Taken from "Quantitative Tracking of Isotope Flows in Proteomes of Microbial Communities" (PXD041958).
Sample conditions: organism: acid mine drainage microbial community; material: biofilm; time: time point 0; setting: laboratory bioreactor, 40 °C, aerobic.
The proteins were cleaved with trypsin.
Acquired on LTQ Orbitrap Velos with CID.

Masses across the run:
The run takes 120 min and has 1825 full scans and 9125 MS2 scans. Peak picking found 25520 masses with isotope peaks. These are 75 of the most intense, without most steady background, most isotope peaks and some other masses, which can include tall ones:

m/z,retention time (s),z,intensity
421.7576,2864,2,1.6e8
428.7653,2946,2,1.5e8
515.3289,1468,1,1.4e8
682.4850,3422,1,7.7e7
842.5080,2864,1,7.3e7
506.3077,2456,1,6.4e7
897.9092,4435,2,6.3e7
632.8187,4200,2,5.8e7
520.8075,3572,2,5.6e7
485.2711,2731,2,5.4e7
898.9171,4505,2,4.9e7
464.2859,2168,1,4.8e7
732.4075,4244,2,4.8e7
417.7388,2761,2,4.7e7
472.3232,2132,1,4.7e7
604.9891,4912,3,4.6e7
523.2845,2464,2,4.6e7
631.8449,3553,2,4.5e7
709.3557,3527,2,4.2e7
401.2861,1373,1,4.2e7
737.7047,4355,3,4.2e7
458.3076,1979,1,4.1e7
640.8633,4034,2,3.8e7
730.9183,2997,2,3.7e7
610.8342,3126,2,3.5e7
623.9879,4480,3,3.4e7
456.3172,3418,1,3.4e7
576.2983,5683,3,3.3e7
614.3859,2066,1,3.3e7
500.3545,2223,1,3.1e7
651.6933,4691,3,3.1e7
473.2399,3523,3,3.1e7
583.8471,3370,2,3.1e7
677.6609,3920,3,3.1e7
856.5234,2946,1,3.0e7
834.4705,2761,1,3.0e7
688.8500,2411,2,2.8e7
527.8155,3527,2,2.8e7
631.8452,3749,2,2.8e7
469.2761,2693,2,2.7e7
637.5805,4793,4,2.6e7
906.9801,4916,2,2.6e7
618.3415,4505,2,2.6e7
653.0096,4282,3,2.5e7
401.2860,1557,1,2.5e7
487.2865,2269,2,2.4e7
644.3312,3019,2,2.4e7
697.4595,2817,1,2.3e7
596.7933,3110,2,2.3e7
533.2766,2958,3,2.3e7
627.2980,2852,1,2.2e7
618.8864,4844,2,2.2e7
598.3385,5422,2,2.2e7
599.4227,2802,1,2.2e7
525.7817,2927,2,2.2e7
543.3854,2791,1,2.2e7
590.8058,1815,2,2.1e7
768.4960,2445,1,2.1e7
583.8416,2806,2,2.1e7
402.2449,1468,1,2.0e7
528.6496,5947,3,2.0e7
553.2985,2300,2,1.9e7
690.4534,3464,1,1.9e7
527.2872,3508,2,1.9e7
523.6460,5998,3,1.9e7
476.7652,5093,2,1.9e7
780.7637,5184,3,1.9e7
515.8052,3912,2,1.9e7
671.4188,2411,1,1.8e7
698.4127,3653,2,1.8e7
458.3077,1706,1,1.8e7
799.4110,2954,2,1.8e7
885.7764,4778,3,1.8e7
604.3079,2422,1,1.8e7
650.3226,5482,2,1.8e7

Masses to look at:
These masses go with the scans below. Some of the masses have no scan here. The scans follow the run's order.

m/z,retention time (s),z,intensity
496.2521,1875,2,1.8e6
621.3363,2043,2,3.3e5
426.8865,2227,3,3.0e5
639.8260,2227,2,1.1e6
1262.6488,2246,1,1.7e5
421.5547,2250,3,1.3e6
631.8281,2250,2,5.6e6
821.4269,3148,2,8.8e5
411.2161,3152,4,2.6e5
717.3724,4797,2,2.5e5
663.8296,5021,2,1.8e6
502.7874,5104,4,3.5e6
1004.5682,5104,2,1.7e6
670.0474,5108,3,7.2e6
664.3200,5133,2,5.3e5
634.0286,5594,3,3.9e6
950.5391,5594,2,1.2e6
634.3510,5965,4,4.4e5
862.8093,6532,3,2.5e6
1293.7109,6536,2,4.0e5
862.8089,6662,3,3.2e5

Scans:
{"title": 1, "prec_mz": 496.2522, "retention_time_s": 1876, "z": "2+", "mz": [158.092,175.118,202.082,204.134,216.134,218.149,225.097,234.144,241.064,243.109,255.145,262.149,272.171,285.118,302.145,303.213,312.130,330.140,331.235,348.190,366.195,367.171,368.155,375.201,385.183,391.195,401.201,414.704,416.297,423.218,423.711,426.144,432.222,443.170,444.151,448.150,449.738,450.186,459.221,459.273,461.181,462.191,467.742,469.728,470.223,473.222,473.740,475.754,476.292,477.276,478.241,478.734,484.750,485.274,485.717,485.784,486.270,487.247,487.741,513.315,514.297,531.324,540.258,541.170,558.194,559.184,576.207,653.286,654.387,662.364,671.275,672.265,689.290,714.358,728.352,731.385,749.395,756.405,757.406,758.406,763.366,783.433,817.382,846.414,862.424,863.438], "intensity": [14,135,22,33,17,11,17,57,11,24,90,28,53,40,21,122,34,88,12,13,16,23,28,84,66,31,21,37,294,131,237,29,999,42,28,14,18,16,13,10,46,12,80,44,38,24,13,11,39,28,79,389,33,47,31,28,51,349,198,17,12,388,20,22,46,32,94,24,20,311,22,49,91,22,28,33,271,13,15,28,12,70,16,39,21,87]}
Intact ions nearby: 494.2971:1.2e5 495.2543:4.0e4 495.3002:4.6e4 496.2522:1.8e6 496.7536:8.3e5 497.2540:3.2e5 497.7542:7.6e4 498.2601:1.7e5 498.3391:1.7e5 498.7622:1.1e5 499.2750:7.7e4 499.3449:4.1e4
Top candidate: GANSMDIKR
Est. probability: 99%
Competing matches: none close
Fragment annotation:
- y1-NH3+, 158.092
- y1+, 175.118
- int(NS), 202.082
- b3-H2O+, 225.097
- b3+, 243.109
- a4+, 302.145
- y2+, 303.213
- b4-H2O+, 312.130
- b4+, 330.140
- y6-H2O++, 366.195
- y6++, 375.201
- y3+, 416.297
- y7-H2O++, 423.218
- y7-NH3++, 423.711
- y7++, 432.222
- b5-H2O+, 443.170
- b5-NH3+, 444.151
- int(NSMD), 448.150
- b5+, 461.181
- y8++, 467.742
- prec-H2O++, 487.247
- prec-NH3++, 487.741
- y4-H2O+, 513.315
- y4-NH3+, 514.297
- y4+, 531.324
- b6-H2O+, 558.194
- b6-NH3+, 559.184
- b6+, 576.207
- y5+, 662.364
- b7-H2O+, 671.275
- b7-NH3+, 672.265
- b7+, 689.290
- y6-H2O+, 731.385
- y6+, 749.395
- b8+, 817.382
- y7-NH3+, 846.414
- y7+, 863.438

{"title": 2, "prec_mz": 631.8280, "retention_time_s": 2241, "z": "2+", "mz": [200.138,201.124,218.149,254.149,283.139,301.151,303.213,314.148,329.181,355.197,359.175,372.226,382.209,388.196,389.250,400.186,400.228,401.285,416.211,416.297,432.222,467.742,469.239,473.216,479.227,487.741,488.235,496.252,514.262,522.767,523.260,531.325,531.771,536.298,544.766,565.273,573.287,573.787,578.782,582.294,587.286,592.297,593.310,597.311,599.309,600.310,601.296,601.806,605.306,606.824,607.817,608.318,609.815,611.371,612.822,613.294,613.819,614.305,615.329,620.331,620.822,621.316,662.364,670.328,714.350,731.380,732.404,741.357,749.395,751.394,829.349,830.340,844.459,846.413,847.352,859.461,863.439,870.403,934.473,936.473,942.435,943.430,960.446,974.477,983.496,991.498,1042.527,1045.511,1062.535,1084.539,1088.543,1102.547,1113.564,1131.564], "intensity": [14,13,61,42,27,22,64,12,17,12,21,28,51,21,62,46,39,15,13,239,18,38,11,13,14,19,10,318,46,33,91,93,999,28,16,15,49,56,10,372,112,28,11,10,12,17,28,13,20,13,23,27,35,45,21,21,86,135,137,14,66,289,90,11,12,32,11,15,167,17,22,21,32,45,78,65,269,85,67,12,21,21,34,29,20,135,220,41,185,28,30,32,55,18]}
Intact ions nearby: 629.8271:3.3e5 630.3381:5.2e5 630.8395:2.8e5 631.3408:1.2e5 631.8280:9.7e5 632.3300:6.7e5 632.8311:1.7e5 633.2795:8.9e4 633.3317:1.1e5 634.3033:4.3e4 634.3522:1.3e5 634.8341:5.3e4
Against scan 1, the neutral mass is about 271.15 Da heavier. Recurring here: scan 1's y2+, y3+, y4+, y5+, y6+, y7+, y7++ and y8++. Moved by the same mass: that scan's b3+ to 514.262 (b6+ here), b4+ to 601.296 (b7+ here), b7+ to 960.446 (b10+ here), b8+ to 1088.543 (b11+ here).
Top candidate: VTAGANSMDIKR
Est. probability: 99%
Competing matches: none close
Fragment annotation:
- b2+, 201.124
- b3-H2O+, 254.149
- int(TAGA), 301.151
- y2+, 303.213
- b4+, 329.181
- b5-H2O+, 382.209
- y3+, 416.297
- y7++, 432.222
- y8++, 467.742
- y9-NH3++, 487.741
- y9++, 496.252
- b6+, 514.262
- y10-H2O++, 522.767
- y10-NH3++, 523.260
- y4+, 531.325
- y10++, 531.771
- y11-H2O++, 573.287
- y11-NH3++, 573.787
- y11++, 582.294
- b7+, 601.296
- y5+, 662.364
- y6-H2O+, 731.380
- y6+, 749.395
- b9-H2O+, 829.349
- b9-NH3+, 830.340
- y7-NH3+, 846.413
- y7+, 863.439
- y8+, 934.473
- b10-H2O+, 942.435
- b10-H2O+ 13C, 943.430
- b10+, 960.446
- y9-NH3+, 974.477
- y9+, 991.498
- y10-NH3+, 1045.511
- y10+, 1062.535
- b11+, 1088.543

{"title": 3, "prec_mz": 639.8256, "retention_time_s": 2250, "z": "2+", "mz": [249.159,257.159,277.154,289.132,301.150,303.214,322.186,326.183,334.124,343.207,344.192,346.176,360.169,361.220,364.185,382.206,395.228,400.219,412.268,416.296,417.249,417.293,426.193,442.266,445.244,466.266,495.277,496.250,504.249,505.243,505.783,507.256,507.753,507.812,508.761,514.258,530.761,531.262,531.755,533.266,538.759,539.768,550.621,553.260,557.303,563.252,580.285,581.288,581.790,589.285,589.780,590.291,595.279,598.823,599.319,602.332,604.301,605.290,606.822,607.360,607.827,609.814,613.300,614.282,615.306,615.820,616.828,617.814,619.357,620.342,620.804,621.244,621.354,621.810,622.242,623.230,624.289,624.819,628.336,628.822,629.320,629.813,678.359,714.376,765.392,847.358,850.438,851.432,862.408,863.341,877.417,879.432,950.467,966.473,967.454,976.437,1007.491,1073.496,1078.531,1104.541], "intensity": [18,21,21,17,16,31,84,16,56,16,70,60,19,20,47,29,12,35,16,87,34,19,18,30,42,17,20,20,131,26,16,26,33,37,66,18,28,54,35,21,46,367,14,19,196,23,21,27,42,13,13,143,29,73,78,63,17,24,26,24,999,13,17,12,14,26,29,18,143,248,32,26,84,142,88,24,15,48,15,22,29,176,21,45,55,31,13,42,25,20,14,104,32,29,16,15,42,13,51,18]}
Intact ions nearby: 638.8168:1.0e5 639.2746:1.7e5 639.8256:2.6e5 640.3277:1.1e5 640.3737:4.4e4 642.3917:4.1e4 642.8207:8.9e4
Relative to scan 2, this peptide measures about 16.00 Da heavier. Recurring here: scan 2's b6+, y2+ and y3+. Moved by the same mass: scan 2's b10+ to 976.437, b11+ to 1104.541, y5+ to 678.359, y6+ to 765.392, y7+ to 879.432.
Top candidate: VTAGANSM[Oxidation]DIKR
Est. probability: 99%
Competing matches: none close
Fragment annotation:
- int(TAGA), 301.150
- y2+, 303.214
- b5-H2O+, 382.206
- b5+, 400.219
- y3+, 416.296
- b6-H2O+, 496.250
- y9++, 504.249
- b6+, 514.258
- y10-H2O++, 530.761
- y10-NH3++, 531.262
- y10++, 539.768
- y11-H2O++, 581.288
- y11++, 590.291
- prec-CH4SO++, 607.827
- y5+, 678.359
- y6+, 765.392
- y7-NH3+, 862.408
- y7+, 879.432
- y8+, 950.467
- b10+, 976.437
- y9+, 1007.491
- y10+, 1078.531
- b11+, 1104.541

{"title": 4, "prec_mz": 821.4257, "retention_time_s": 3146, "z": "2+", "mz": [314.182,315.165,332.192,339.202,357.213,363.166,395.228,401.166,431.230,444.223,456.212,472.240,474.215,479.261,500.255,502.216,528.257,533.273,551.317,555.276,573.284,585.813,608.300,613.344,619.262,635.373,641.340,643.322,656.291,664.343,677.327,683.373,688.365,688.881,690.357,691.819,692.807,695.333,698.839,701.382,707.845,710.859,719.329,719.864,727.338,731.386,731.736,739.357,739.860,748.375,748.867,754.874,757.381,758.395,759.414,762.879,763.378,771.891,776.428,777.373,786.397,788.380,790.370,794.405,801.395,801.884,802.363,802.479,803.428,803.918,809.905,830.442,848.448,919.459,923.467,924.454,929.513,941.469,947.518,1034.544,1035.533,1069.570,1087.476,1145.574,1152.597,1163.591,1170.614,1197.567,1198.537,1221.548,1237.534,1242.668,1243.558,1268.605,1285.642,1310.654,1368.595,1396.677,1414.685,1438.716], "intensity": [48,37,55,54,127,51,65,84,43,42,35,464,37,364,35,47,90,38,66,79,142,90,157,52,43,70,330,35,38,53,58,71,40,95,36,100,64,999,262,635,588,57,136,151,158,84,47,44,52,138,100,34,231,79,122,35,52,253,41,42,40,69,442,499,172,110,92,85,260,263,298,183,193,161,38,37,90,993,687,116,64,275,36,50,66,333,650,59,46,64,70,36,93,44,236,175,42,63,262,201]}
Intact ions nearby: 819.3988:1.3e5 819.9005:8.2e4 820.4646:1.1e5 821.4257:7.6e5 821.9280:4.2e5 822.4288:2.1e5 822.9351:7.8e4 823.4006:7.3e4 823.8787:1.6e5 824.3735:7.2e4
Top candidate: VKEDTKFVSEFQGK
Est. probability: 99%
Competing matches: none close
Fragment annotation:
- y3-H2O+, 314.182
- y3-NH3+, 315.165
- y3+, 332.192
- b3-H2O+, 339.202
- b3+, 357.213
- b4+, 472.240
- int(KEDT), 474.215
- y4+, 479.261
- b5-H2O+, 555.276
- b5+, 573.284
- y10++, 585.813
- y5+, 608.300
- y11++, 643.322
- y6-H2O+, 677.327
- b6-H2O+, 683.373
- y6+, 695.333
- y12-H2O++, 698.839
- b6+, 701.382
- y12++, 707.845
- b12-H2O++, 710.859
- b12++, 719.864
- b13-NH3++, 739.860
- b13++, 748.375
- y13-H2O++, 762.879
- y13-NH3++, 763.378
- y13++, 771.891
- y7-NH3+, 777.373
- y7+, 794.405
- b7-H2O+, 830.442
- b7+, 848.448
- y8-H2O+, 923.467
- y8-NH3+, 924.454
- b8-H2O+, 929.513
- y8+, 941.469
- b8+, 947.518
- b9+, 1034.544
- y9+, 1069.570
- b10-H2O+, 1145.574
- y10-H2O+, 1152.597
- b10+, 1163.591
- y10+, 1170.614
- y11-NH3+, 1268.605
- y11+, 1285.642
- b11+, 1310.654
- y12-H2O+, 1396.677
- y12+, 1414.685
- b12+, 1438.716

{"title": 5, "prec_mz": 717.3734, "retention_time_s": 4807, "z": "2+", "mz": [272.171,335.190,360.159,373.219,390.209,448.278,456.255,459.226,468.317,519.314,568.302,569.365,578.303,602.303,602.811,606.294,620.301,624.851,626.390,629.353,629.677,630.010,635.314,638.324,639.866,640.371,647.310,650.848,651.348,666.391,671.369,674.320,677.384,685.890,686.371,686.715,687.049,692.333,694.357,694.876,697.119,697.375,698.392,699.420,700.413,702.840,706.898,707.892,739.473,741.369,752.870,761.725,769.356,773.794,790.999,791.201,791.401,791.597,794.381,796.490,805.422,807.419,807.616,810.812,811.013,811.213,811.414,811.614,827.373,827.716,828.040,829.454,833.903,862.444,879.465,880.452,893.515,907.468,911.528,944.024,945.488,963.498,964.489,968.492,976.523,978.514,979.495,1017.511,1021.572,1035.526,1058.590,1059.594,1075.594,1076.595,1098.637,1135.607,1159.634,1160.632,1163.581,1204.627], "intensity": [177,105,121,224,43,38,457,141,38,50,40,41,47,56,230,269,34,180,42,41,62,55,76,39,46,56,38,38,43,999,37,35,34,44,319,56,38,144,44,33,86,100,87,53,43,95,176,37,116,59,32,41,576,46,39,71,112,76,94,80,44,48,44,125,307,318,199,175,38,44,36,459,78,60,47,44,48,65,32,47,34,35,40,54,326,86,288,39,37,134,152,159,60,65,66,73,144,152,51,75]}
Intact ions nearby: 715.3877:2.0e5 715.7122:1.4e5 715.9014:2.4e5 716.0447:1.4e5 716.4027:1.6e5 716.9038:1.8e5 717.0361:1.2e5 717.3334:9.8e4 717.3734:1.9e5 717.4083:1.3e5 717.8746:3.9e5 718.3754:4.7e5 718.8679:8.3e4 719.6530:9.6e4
Top candidate: LGQ[Deamidated]VGAIFDTFHK
Est. probability: 55%
Competing matches: other (prob. 45%)
Fragment annotation:
- b12-H2O++, 635.314
- b7+, 640.371
- y5+, 647.310
- y6+, 794.381
- y7+, 907.468
- y8+, 978.514
- y9-H2O+, 1017.511
- y9+, 1035.526

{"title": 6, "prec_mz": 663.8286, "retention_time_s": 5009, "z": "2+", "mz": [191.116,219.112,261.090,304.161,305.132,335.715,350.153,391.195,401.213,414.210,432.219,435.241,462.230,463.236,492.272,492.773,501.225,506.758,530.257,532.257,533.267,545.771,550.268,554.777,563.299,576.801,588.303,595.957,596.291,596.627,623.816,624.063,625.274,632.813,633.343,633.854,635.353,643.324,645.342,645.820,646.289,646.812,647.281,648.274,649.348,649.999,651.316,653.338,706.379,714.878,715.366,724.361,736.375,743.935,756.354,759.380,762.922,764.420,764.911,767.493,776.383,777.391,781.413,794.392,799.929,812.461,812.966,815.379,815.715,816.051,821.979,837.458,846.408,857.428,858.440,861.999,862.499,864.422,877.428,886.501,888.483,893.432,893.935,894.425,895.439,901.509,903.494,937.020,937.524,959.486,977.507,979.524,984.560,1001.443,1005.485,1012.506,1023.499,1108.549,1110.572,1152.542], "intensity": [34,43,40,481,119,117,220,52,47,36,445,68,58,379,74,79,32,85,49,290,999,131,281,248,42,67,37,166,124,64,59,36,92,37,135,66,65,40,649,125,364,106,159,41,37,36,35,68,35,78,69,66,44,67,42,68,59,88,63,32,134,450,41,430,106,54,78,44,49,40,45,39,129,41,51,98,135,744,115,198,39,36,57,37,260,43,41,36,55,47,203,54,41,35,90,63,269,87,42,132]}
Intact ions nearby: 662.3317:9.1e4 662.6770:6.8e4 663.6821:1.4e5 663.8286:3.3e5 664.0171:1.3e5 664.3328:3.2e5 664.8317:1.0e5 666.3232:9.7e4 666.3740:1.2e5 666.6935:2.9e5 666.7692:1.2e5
Top candidate: AFMLSLMTQER
Est. probability: 99%
Competing matches: none close
Fragment annotation:
- a2+, 191.116
- b2+, 219.112
- y2+, 304.161
- b3+, 350.153
- y3-H2O+, 414.210
- y3+, 432.219
- a4+, 435.241
- b4+, 463.236
- b5-H2O+, 532.257
- y4+, 533.267
- y9-H2O++, 545.771
- b5+, 550.268
- y9++, 554.777
- b6-H2O+, 645.342
- y5-NH3+, 647.281
- y6-H2O+, 759.380
- b7-H2O+, 776.383
- y6+, 777.391
- b7+, 794.392
- y7-H2O+, 846.408
- y7+, 864.422
- b8-H2O+, 877.428
- b8+, 895.439
- y8+, 977.507
- b9-H2O+, 1005.485
- b9+, 1023.499
- y9+, 1108.549
- b10+, 1152.542

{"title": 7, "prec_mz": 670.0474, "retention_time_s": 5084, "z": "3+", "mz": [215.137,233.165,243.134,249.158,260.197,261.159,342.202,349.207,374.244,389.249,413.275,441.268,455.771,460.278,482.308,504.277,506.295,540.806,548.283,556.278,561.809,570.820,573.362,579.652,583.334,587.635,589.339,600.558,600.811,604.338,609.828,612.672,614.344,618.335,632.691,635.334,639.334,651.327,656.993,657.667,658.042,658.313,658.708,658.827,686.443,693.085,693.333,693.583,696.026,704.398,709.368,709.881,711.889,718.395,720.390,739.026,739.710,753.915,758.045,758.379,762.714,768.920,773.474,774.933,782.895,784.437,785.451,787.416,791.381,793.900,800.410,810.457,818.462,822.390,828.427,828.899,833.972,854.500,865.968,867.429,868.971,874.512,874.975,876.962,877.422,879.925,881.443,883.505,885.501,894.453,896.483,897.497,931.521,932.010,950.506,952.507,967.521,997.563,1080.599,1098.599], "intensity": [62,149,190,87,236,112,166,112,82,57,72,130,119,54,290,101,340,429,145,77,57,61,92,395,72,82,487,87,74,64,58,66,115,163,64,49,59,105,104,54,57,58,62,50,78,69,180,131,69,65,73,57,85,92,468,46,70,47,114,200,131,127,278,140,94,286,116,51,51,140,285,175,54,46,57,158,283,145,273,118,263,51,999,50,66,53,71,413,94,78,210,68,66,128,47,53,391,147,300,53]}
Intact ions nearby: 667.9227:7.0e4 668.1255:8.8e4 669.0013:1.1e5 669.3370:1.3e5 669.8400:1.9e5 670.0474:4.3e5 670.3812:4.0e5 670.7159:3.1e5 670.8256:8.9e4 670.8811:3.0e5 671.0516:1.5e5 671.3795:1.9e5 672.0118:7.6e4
Top candidate: LEVVKGLEETHSLLAEIK
Est. probability: 99%
Competing matches: none close
Fragment annotation:
- a2+, 215.137
- b2+, 243.134
- y2+, 260.197
- b3+, 342.202
- a4+, 413.275
- b4+, 441.268
- y8++, 455.771
- y4+, 460.278
- y9++, 506.295
- b10-H2O++, 540.806
- y10-H2O++, 561.809
- y10++, 570.820
- y5+, 573.362
- y16+++, 589.339
- b11-NH3++, 609.828
- b11++, 618.335
- y11++, 635.334
- y6+, 686.443
- b13-NH3++, 709.881
- b13++, 718.395
- y13++, 720.390
- y7+, 773.474
- b14++, 774.933
- y14++, 784.437
- b15++, 810.457
- y15++, 833.972
- b16-H2O++, 865.968
- y16-H2O++, 874.512
- b16++, 874.975
- y16++, 883.505
- b17++, 931.521
- b9+, 997.563
- b10-H2O+, 1080.599
- b10+, 1098.599

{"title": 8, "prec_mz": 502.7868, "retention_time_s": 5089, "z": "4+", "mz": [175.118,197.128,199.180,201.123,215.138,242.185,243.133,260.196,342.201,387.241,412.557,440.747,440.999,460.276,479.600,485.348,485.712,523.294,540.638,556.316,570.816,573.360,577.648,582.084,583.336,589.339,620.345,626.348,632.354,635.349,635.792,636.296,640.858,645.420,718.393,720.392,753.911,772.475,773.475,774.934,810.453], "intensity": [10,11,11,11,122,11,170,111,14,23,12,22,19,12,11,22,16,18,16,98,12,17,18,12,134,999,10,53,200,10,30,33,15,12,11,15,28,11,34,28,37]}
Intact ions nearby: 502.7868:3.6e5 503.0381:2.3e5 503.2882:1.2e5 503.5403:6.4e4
The same neutral mass as scan 7, in a different charge state and at about the same time. The peaks in common include scan 7's b15++, y2+, y4+, y5+, y7+, y10++, y13++ and y16+++.
Top candidate: LEVVKGLEETHSLLAEIK
Est. probability: 99%
Competing matches: none close
Fragment annotation:
- int(SL), 201.123
- a2+, 215.138
- y2-H2O+, 242.185
- b2+, 243.133
- y2+, 260.196
- b3+, 342.201
- y7++, 387.241
- b11+++, 412.557
- y4+, 460.276
- y14+++, 523.294
- b15+++, 540.638
- y15+++, 556.316
- y10++, 570.816
- y5+, 573.360
- y16+++, 589.339
- y17+++, 632.354
- b13++, 718.393
- y13++, 720.392
- y7+, 773.475
- b14++, 774.934
- b15++, 810.453

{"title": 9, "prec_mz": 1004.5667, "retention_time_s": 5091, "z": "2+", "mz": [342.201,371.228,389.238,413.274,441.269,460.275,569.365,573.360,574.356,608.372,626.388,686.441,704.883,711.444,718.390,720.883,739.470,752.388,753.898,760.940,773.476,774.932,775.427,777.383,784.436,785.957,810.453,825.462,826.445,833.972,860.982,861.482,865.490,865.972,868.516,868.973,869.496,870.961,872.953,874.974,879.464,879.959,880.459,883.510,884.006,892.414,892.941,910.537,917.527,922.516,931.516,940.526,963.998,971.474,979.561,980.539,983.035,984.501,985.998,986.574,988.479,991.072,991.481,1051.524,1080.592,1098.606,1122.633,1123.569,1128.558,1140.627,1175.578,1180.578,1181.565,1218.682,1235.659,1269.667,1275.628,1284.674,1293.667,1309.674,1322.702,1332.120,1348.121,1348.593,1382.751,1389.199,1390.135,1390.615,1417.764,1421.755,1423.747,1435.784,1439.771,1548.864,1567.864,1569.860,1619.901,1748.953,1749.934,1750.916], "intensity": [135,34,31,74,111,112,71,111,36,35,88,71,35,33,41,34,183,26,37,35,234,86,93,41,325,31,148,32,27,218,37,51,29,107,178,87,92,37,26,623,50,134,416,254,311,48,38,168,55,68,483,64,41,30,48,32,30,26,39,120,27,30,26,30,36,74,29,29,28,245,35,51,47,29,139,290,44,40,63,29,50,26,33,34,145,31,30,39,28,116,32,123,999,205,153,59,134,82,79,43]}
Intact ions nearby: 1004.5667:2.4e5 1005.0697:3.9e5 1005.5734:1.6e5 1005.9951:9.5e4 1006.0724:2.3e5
Same neutral mass as scan 8, in a different charge state and at about the same time. Shared peaks include scan 8's b3+, b13++, b14++, b15++, y4+, y5+ and y7+.
Top candidate: LEVVKGLEETHSLLAEIK
Est. probability: 99%
Competing matches: none close
Fragment annotation:
- b3+, 342.201
- y3-H2O+, 371.228
- y3+, 389.238
- a4+, 413.274
- b4+, 441.269
- y4+, 460.275
- b5+, 569.365
- y5+, 573.360
- b6-H2O+, 608.372
- b6+, 626.388
- y6+, 686.441
- b13++, 718.390
- b7+, 739.470
- y7+, 773.476
- b14++, 774.932
- y14-H2O++, 775.427
- y14++, 784.436
- b15++, 810.453
- y15-NH3++, 825.462
- y15++, 833.972
- b16-H2O++, 865.972
- b8+, 868.516
- b16++, 874.974
- y16++, 883.510
- y16++ 13C, 884.006
- y8+, 910.537
- b17-H2O++, 922.516
- b17++, 931.516
- b9-NH3+, 980.539
- b10-H2O+, 1080.592
- b10+, 1098.606
- y10+, 1140.627
- b11+, 1235.659
- y11+, 1269.667
- b12+, 1322.702
- y12+, 1382.751
- b13-H2O+, 1417.764
- y13-H2O+, 1421.755
- b13+, 1435.784
- y13+, 1439.771
- b14+, 1548.864
- y14+, 1567.864
- b15+, 1619.901
- b16+, 1748.953

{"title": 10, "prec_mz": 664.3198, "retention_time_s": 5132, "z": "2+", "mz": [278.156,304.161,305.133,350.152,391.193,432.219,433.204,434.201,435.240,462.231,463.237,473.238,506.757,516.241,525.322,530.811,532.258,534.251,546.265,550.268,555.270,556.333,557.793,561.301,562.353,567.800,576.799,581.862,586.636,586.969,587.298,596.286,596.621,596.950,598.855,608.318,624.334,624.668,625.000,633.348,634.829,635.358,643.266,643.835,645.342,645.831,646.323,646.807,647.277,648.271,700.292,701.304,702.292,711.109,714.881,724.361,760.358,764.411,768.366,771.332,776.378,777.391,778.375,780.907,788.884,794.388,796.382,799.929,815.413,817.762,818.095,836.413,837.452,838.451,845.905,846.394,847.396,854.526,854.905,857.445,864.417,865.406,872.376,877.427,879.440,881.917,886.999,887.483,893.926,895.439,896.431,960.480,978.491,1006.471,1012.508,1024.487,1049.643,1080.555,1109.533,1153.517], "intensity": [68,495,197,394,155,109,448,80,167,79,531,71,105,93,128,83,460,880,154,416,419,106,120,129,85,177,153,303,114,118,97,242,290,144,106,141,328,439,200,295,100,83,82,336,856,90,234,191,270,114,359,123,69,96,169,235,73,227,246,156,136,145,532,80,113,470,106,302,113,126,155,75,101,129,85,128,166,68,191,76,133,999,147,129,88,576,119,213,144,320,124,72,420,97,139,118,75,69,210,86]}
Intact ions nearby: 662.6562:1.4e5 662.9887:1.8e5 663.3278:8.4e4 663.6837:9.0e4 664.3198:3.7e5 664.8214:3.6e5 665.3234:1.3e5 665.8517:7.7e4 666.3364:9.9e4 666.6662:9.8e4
Against scan 6, this peptide measures about 0.98 Da heavier. Recurring here: that scan's b3+, b4+, b5+, b7+, b8+ and y2+. Moved by the same mass: scan 6's b9+ to 1024.487, b10+ to 1153.517, y3+ to 433.204, y4+ to 534.251, y6+ to 778.375.
Top candidate: AFMLSLMTQ[Deamidated]ER
Est. probability: 99%
Competing matches: none close
Fragment annotation:
- y2+, 304.161
- b3+, 350.152
- y3+, 433.204
- a4+, 435.240
- b4+, 463.237
- y4-H2O+, 516.241
- b5-H2O+, 532.258
- y4+, 534.251
- y9-H2O++, 546.265
- b5+, 550.268
- y9++, 555.270
- b6-H2O+, 645.342
- y5-H2O+, 647.277
- y5-NH3+, 648.271
- y6-H2O+, 760.358
- b7-H2O+, 776.378
- y6+, 778.375
- b7+, 794.388
- y7-H2O+, 847.396
- y7+, 865.406
- b8-H2O+, 877.427
- b8+, 895.439
- y8-H2O+, 960.480
- y8+, 978.491
- b9-H2O+, 1006.471
- b9+, 1024.487
- y9+, 1109.533
- b10+, 1153.517

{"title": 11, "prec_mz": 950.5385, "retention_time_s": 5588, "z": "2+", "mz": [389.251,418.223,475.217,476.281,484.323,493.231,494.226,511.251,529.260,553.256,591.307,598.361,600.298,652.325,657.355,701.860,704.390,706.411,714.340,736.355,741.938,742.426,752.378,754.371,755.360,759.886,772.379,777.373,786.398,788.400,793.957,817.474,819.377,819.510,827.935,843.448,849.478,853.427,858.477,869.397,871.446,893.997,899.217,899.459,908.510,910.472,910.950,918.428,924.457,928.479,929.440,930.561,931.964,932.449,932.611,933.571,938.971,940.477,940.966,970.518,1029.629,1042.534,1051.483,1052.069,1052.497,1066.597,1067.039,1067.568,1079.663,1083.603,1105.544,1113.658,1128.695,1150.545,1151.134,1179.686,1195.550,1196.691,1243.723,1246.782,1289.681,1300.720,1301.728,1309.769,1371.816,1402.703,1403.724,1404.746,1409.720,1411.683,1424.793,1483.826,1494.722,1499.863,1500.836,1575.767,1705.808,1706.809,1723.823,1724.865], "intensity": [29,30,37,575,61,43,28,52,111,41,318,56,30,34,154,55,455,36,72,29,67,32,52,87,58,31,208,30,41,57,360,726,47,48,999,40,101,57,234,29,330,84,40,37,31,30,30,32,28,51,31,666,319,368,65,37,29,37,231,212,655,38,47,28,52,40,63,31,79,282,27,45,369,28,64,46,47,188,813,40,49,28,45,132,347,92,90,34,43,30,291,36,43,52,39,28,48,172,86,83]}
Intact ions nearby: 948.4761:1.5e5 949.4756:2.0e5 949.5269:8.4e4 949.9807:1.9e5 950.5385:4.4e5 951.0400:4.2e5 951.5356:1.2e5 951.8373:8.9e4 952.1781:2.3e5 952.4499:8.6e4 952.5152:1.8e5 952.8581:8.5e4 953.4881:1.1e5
Top candidate: LAESQKDVVILLDSITR
Est. probability: 99%
Competing matches: none close
Fragment annotation:
- y3+, 389.251
- y4+, 476.281
- b5-H2O+, 511.251
- b5+, 529.260
- y5+, 591.307
- b6+, 657.355
- y6+, 704.390
- b7-H2O+, 754.371
- b7-NH3+, 755.360
- b7+, 772.379
- y14++, 793.957
- y7+, 817.474
- y15-H2O++, 849.478
- y15++, 858.477
- b8+, 871.446
- y16++, 893.997
- y8+, 930.561
- b9+, 970.518
- y9+, 1029.629
- b10+, 1083.603
- y10+, 1128.695
- b11+, 1196.691
- y11+, 1243.723
- b12+, 1309.769
- y12+, 1371.816
- b13+, 1424.793
- y13+, 1499.863

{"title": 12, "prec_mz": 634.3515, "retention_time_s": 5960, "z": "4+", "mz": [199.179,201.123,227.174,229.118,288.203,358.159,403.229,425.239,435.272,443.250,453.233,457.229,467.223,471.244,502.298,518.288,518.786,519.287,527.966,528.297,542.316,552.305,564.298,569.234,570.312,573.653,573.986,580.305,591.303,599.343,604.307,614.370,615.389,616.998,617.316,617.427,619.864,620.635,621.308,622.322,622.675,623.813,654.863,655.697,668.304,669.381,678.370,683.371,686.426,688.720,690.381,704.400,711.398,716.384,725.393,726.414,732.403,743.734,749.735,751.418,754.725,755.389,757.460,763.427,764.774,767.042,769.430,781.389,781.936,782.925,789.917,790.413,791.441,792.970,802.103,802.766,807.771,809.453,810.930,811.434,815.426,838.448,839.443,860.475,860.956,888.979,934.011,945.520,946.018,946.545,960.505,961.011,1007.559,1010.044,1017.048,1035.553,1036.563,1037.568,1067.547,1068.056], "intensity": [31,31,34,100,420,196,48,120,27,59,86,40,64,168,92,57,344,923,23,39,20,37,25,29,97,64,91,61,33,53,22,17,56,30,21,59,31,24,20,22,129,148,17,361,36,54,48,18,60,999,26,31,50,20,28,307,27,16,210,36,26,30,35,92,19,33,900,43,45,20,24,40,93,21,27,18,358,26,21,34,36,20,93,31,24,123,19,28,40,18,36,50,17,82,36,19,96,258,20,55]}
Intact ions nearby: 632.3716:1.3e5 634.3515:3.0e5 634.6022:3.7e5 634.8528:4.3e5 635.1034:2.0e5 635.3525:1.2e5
Top candidate: IDEIVVFHPLDEKQ[Deamidated]LAAIVDIR
Est. probability: 85%
Competing matches: other (prob. 15%)
Fragment annotation:
- a2+, 201.123
- b2+, 229.118
- y2+, 288.203
- b3+, 358.159
- y3+, 403.229
- a4+, 443.250
- b4-H2O+, 453.233
- int(DEIV), 457.229
- b4+, 471.244
- y4+, 502.298
- y14+++, 527.966
- y14+++ 13C, 528.297
- a5+, 542.316
- b5-H2O+, 552.305
- b5+, 570.312
- y15+++, 573.653
- y15+++ 13C, 573.986
- b16+++, 616.998
- y11-H2O++, 619.864
- y16+++, 622.675
- y17+++, 655.697
- b6+, 669.381
- b18+++, 678.370
- y6+, 686.426
- y18+++, 688.720
- b19+++, 711.398
- y19+++, 726.414
- b20+++, 749.735
- y7+, 757.460
- y20+++, 769.430
- y14-NH3++, 782.925
- y14++, 791.441
- y21+++, 807.771
- b17++, 960.505
- b17++ 13C, 961.011
- b18++, 1017.048

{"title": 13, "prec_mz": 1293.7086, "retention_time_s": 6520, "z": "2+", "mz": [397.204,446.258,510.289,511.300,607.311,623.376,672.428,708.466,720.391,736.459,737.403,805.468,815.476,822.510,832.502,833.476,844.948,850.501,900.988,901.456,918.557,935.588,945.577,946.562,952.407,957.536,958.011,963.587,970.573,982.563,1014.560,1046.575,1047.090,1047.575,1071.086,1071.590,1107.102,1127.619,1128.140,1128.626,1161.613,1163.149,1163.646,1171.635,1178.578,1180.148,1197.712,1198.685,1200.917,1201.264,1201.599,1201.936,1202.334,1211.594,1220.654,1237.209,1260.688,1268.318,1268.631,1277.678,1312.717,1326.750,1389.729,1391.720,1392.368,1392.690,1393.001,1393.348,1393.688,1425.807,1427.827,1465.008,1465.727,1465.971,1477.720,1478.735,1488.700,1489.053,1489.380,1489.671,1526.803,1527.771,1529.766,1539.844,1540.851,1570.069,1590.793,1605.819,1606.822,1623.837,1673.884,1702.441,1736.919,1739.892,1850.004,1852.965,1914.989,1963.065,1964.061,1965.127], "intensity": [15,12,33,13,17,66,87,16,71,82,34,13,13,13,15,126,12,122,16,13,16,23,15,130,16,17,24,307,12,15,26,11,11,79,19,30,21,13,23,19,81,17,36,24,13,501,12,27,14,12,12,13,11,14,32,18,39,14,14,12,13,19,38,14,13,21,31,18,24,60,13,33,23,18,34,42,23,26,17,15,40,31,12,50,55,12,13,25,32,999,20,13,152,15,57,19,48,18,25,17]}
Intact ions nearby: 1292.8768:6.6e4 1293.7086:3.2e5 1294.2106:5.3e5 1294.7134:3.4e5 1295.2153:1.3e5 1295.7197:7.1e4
Top candidate: NIPGLEILLPHQ[Deamidated]VNPYDLLIADK
Est. probability: 98%
Competing matches: none close
Fragment annotation:
- y4+, 446.258
- int(PGLEI), 510.289
- b6-NH3+, 607.311
- int(PGLEIL), 623.376
- y6+, 672.428
- b7-NH3+, 720.391
- a8+, 822.510
- b8-H2O+, 832.502
- b8-NH3+, 833.476
- b8+, 850.501
- a9+, 935.588
- b9-H2O+, 945.577
- b9-NH3+, 946.562
- b17++, 958.011
- b9+, 963.587
- b18++, 1014.560
- y18++, 1046.575
- y9+, 1047.575
- b19++, 1071.086
- b19++ 13C, 1071.590
- b20++, 1127.619
- y10+, 1161.613
- b21++, 1163.149
- b21++ 13C, 1163.646
- y21-NH3++, 1171.635
- y21++, 1180.148
- b11+, 1197.712
- b22++, 1220.654
- y11+, 1260.688
- b12+, 1326.750
- y12+, 1389.729
- b13+, 1425.807
- y13+, 1526.803
- b14+, 1539.844
- b14+ 13C, 1540.851
- y14-H2O+, 1605.819
- y14-NH3+, 1606.822
- y14+, 1623.837
- y15+, 1736.919
- y16+, 1850.004
- b17+, 1914.989
- y17+, 1963.065
- y17+ 13C, 1964.061

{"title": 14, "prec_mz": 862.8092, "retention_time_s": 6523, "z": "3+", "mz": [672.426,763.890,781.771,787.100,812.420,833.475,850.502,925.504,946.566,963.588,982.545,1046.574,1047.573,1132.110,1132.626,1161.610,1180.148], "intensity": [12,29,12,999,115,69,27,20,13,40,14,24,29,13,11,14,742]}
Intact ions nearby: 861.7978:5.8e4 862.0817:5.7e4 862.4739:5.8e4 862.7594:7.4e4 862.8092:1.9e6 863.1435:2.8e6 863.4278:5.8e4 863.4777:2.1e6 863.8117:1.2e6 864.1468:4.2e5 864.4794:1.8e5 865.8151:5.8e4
The same neutral mass as scan 13, in a different charge state and at about the same time. Recurring here: that scan's b8+, b9+, y6+, y9+, y10+, y18++ and y21++.
Top candidate: NIPGLEILLPHQ[Deamidated]VNPYDLLIADK
Est. probability: 85%
Competing matches: other (prob. 15%)
Fragment annotation:
- y6+, 672.426
- y13++, 763.890
- y21+++, 787.100
- y14++, 812.420
- b8-NH3+, 833.475
- b8+, 850.502
- y16++, 925.504
- b9-NH3+, 946.566
- b9+, 963.588
- y18++, 1046.574
- y9+, 1047.573
- y10+, 1161.610
- y21++, 1180.148

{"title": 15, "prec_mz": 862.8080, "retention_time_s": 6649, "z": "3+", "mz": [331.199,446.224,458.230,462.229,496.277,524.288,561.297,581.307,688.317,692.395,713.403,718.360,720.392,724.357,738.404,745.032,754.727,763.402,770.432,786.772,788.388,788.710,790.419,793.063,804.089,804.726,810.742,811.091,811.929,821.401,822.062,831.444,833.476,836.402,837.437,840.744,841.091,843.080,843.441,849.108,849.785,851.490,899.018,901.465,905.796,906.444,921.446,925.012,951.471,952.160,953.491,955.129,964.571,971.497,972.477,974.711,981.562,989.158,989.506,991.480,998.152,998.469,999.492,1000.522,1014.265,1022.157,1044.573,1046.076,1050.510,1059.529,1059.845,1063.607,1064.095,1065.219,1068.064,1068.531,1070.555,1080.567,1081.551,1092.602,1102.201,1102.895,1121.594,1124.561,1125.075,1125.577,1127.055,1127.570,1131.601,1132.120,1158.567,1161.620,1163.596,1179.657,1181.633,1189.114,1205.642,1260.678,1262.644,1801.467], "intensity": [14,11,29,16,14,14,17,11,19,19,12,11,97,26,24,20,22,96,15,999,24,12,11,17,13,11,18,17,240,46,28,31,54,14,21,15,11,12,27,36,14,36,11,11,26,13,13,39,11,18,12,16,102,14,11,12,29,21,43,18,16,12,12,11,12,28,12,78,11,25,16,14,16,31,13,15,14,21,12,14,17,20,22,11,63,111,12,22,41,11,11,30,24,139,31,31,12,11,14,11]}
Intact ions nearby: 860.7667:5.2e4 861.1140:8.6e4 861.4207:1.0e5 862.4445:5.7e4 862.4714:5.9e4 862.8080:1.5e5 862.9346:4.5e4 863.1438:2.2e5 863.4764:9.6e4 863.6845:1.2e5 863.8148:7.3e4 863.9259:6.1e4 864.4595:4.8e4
Top candidate: N[Deamidated]IPGLEILLPHQVNPYDLLIADK
Est. probability: 90%
Competing matches: none close
Fragment annotation:
- b5+, 496.277
- y9++, 524.288
- y10++, 581.307
- b13++, 713.403
- b7-H2O+, 720.392
- b7+, 738.404
- y13++, 763.402
- b14++, 770.432
- y21+++, 786.772
- y14++, 811.929
- b8-H2O+, 833.476
- b8+, 851.490
- y16++, 925.012
- b9+, 964.571
- y17++, 981.562
- y18++, 1046.076
- y10+, 1161.620
- y21++, 1179.657
- y11+, 1260.678

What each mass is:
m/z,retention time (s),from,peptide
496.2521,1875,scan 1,GANSMDIKR
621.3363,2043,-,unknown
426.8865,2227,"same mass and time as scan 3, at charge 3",VTAGANSM[Oxidation]DIKR
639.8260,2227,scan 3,VTAGANSM[Oxidation]DIKR
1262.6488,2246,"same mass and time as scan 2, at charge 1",VTAGANSMDIKR
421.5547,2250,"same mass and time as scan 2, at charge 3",VTAGANSMDIKR
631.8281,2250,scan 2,VTAGANSMDIKR
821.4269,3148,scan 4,VKEDTKFVSEFQGK
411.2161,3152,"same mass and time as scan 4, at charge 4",VKEDTKFVSEFQGK
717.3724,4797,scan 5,LGQ[Deamidated]VGAIFDTFHK (uncertain)
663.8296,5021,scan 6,AFMLSLMTQER
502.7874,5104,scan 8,LEVVKGLEETHSLLAEIK
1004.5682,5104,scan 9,LEVVKGLEETHSLLAEIK
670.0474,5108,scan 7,LEVVKGLEETHSLLAEIK
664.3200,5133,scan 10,AFMLSLMTQ[Deamidated]ER
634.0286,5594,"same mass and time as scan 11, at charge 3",LAESQKDVVILLDSITR
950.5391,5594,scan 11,LAESQKDVVILLDSITR
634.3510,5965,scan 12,IDEIVVFHPLDEKQ[Deamidated]LAAIVDIR
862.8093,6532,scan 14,NIPGLEILLPHQ[Deamidated]VNPYDLLIADK
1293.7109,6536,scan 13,NIPGLEILLPHQ[Deamidated]VNPYDLLIADK
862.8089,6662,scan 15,N[Deamidated]IPGLEILLPHQVNPYDLLIADK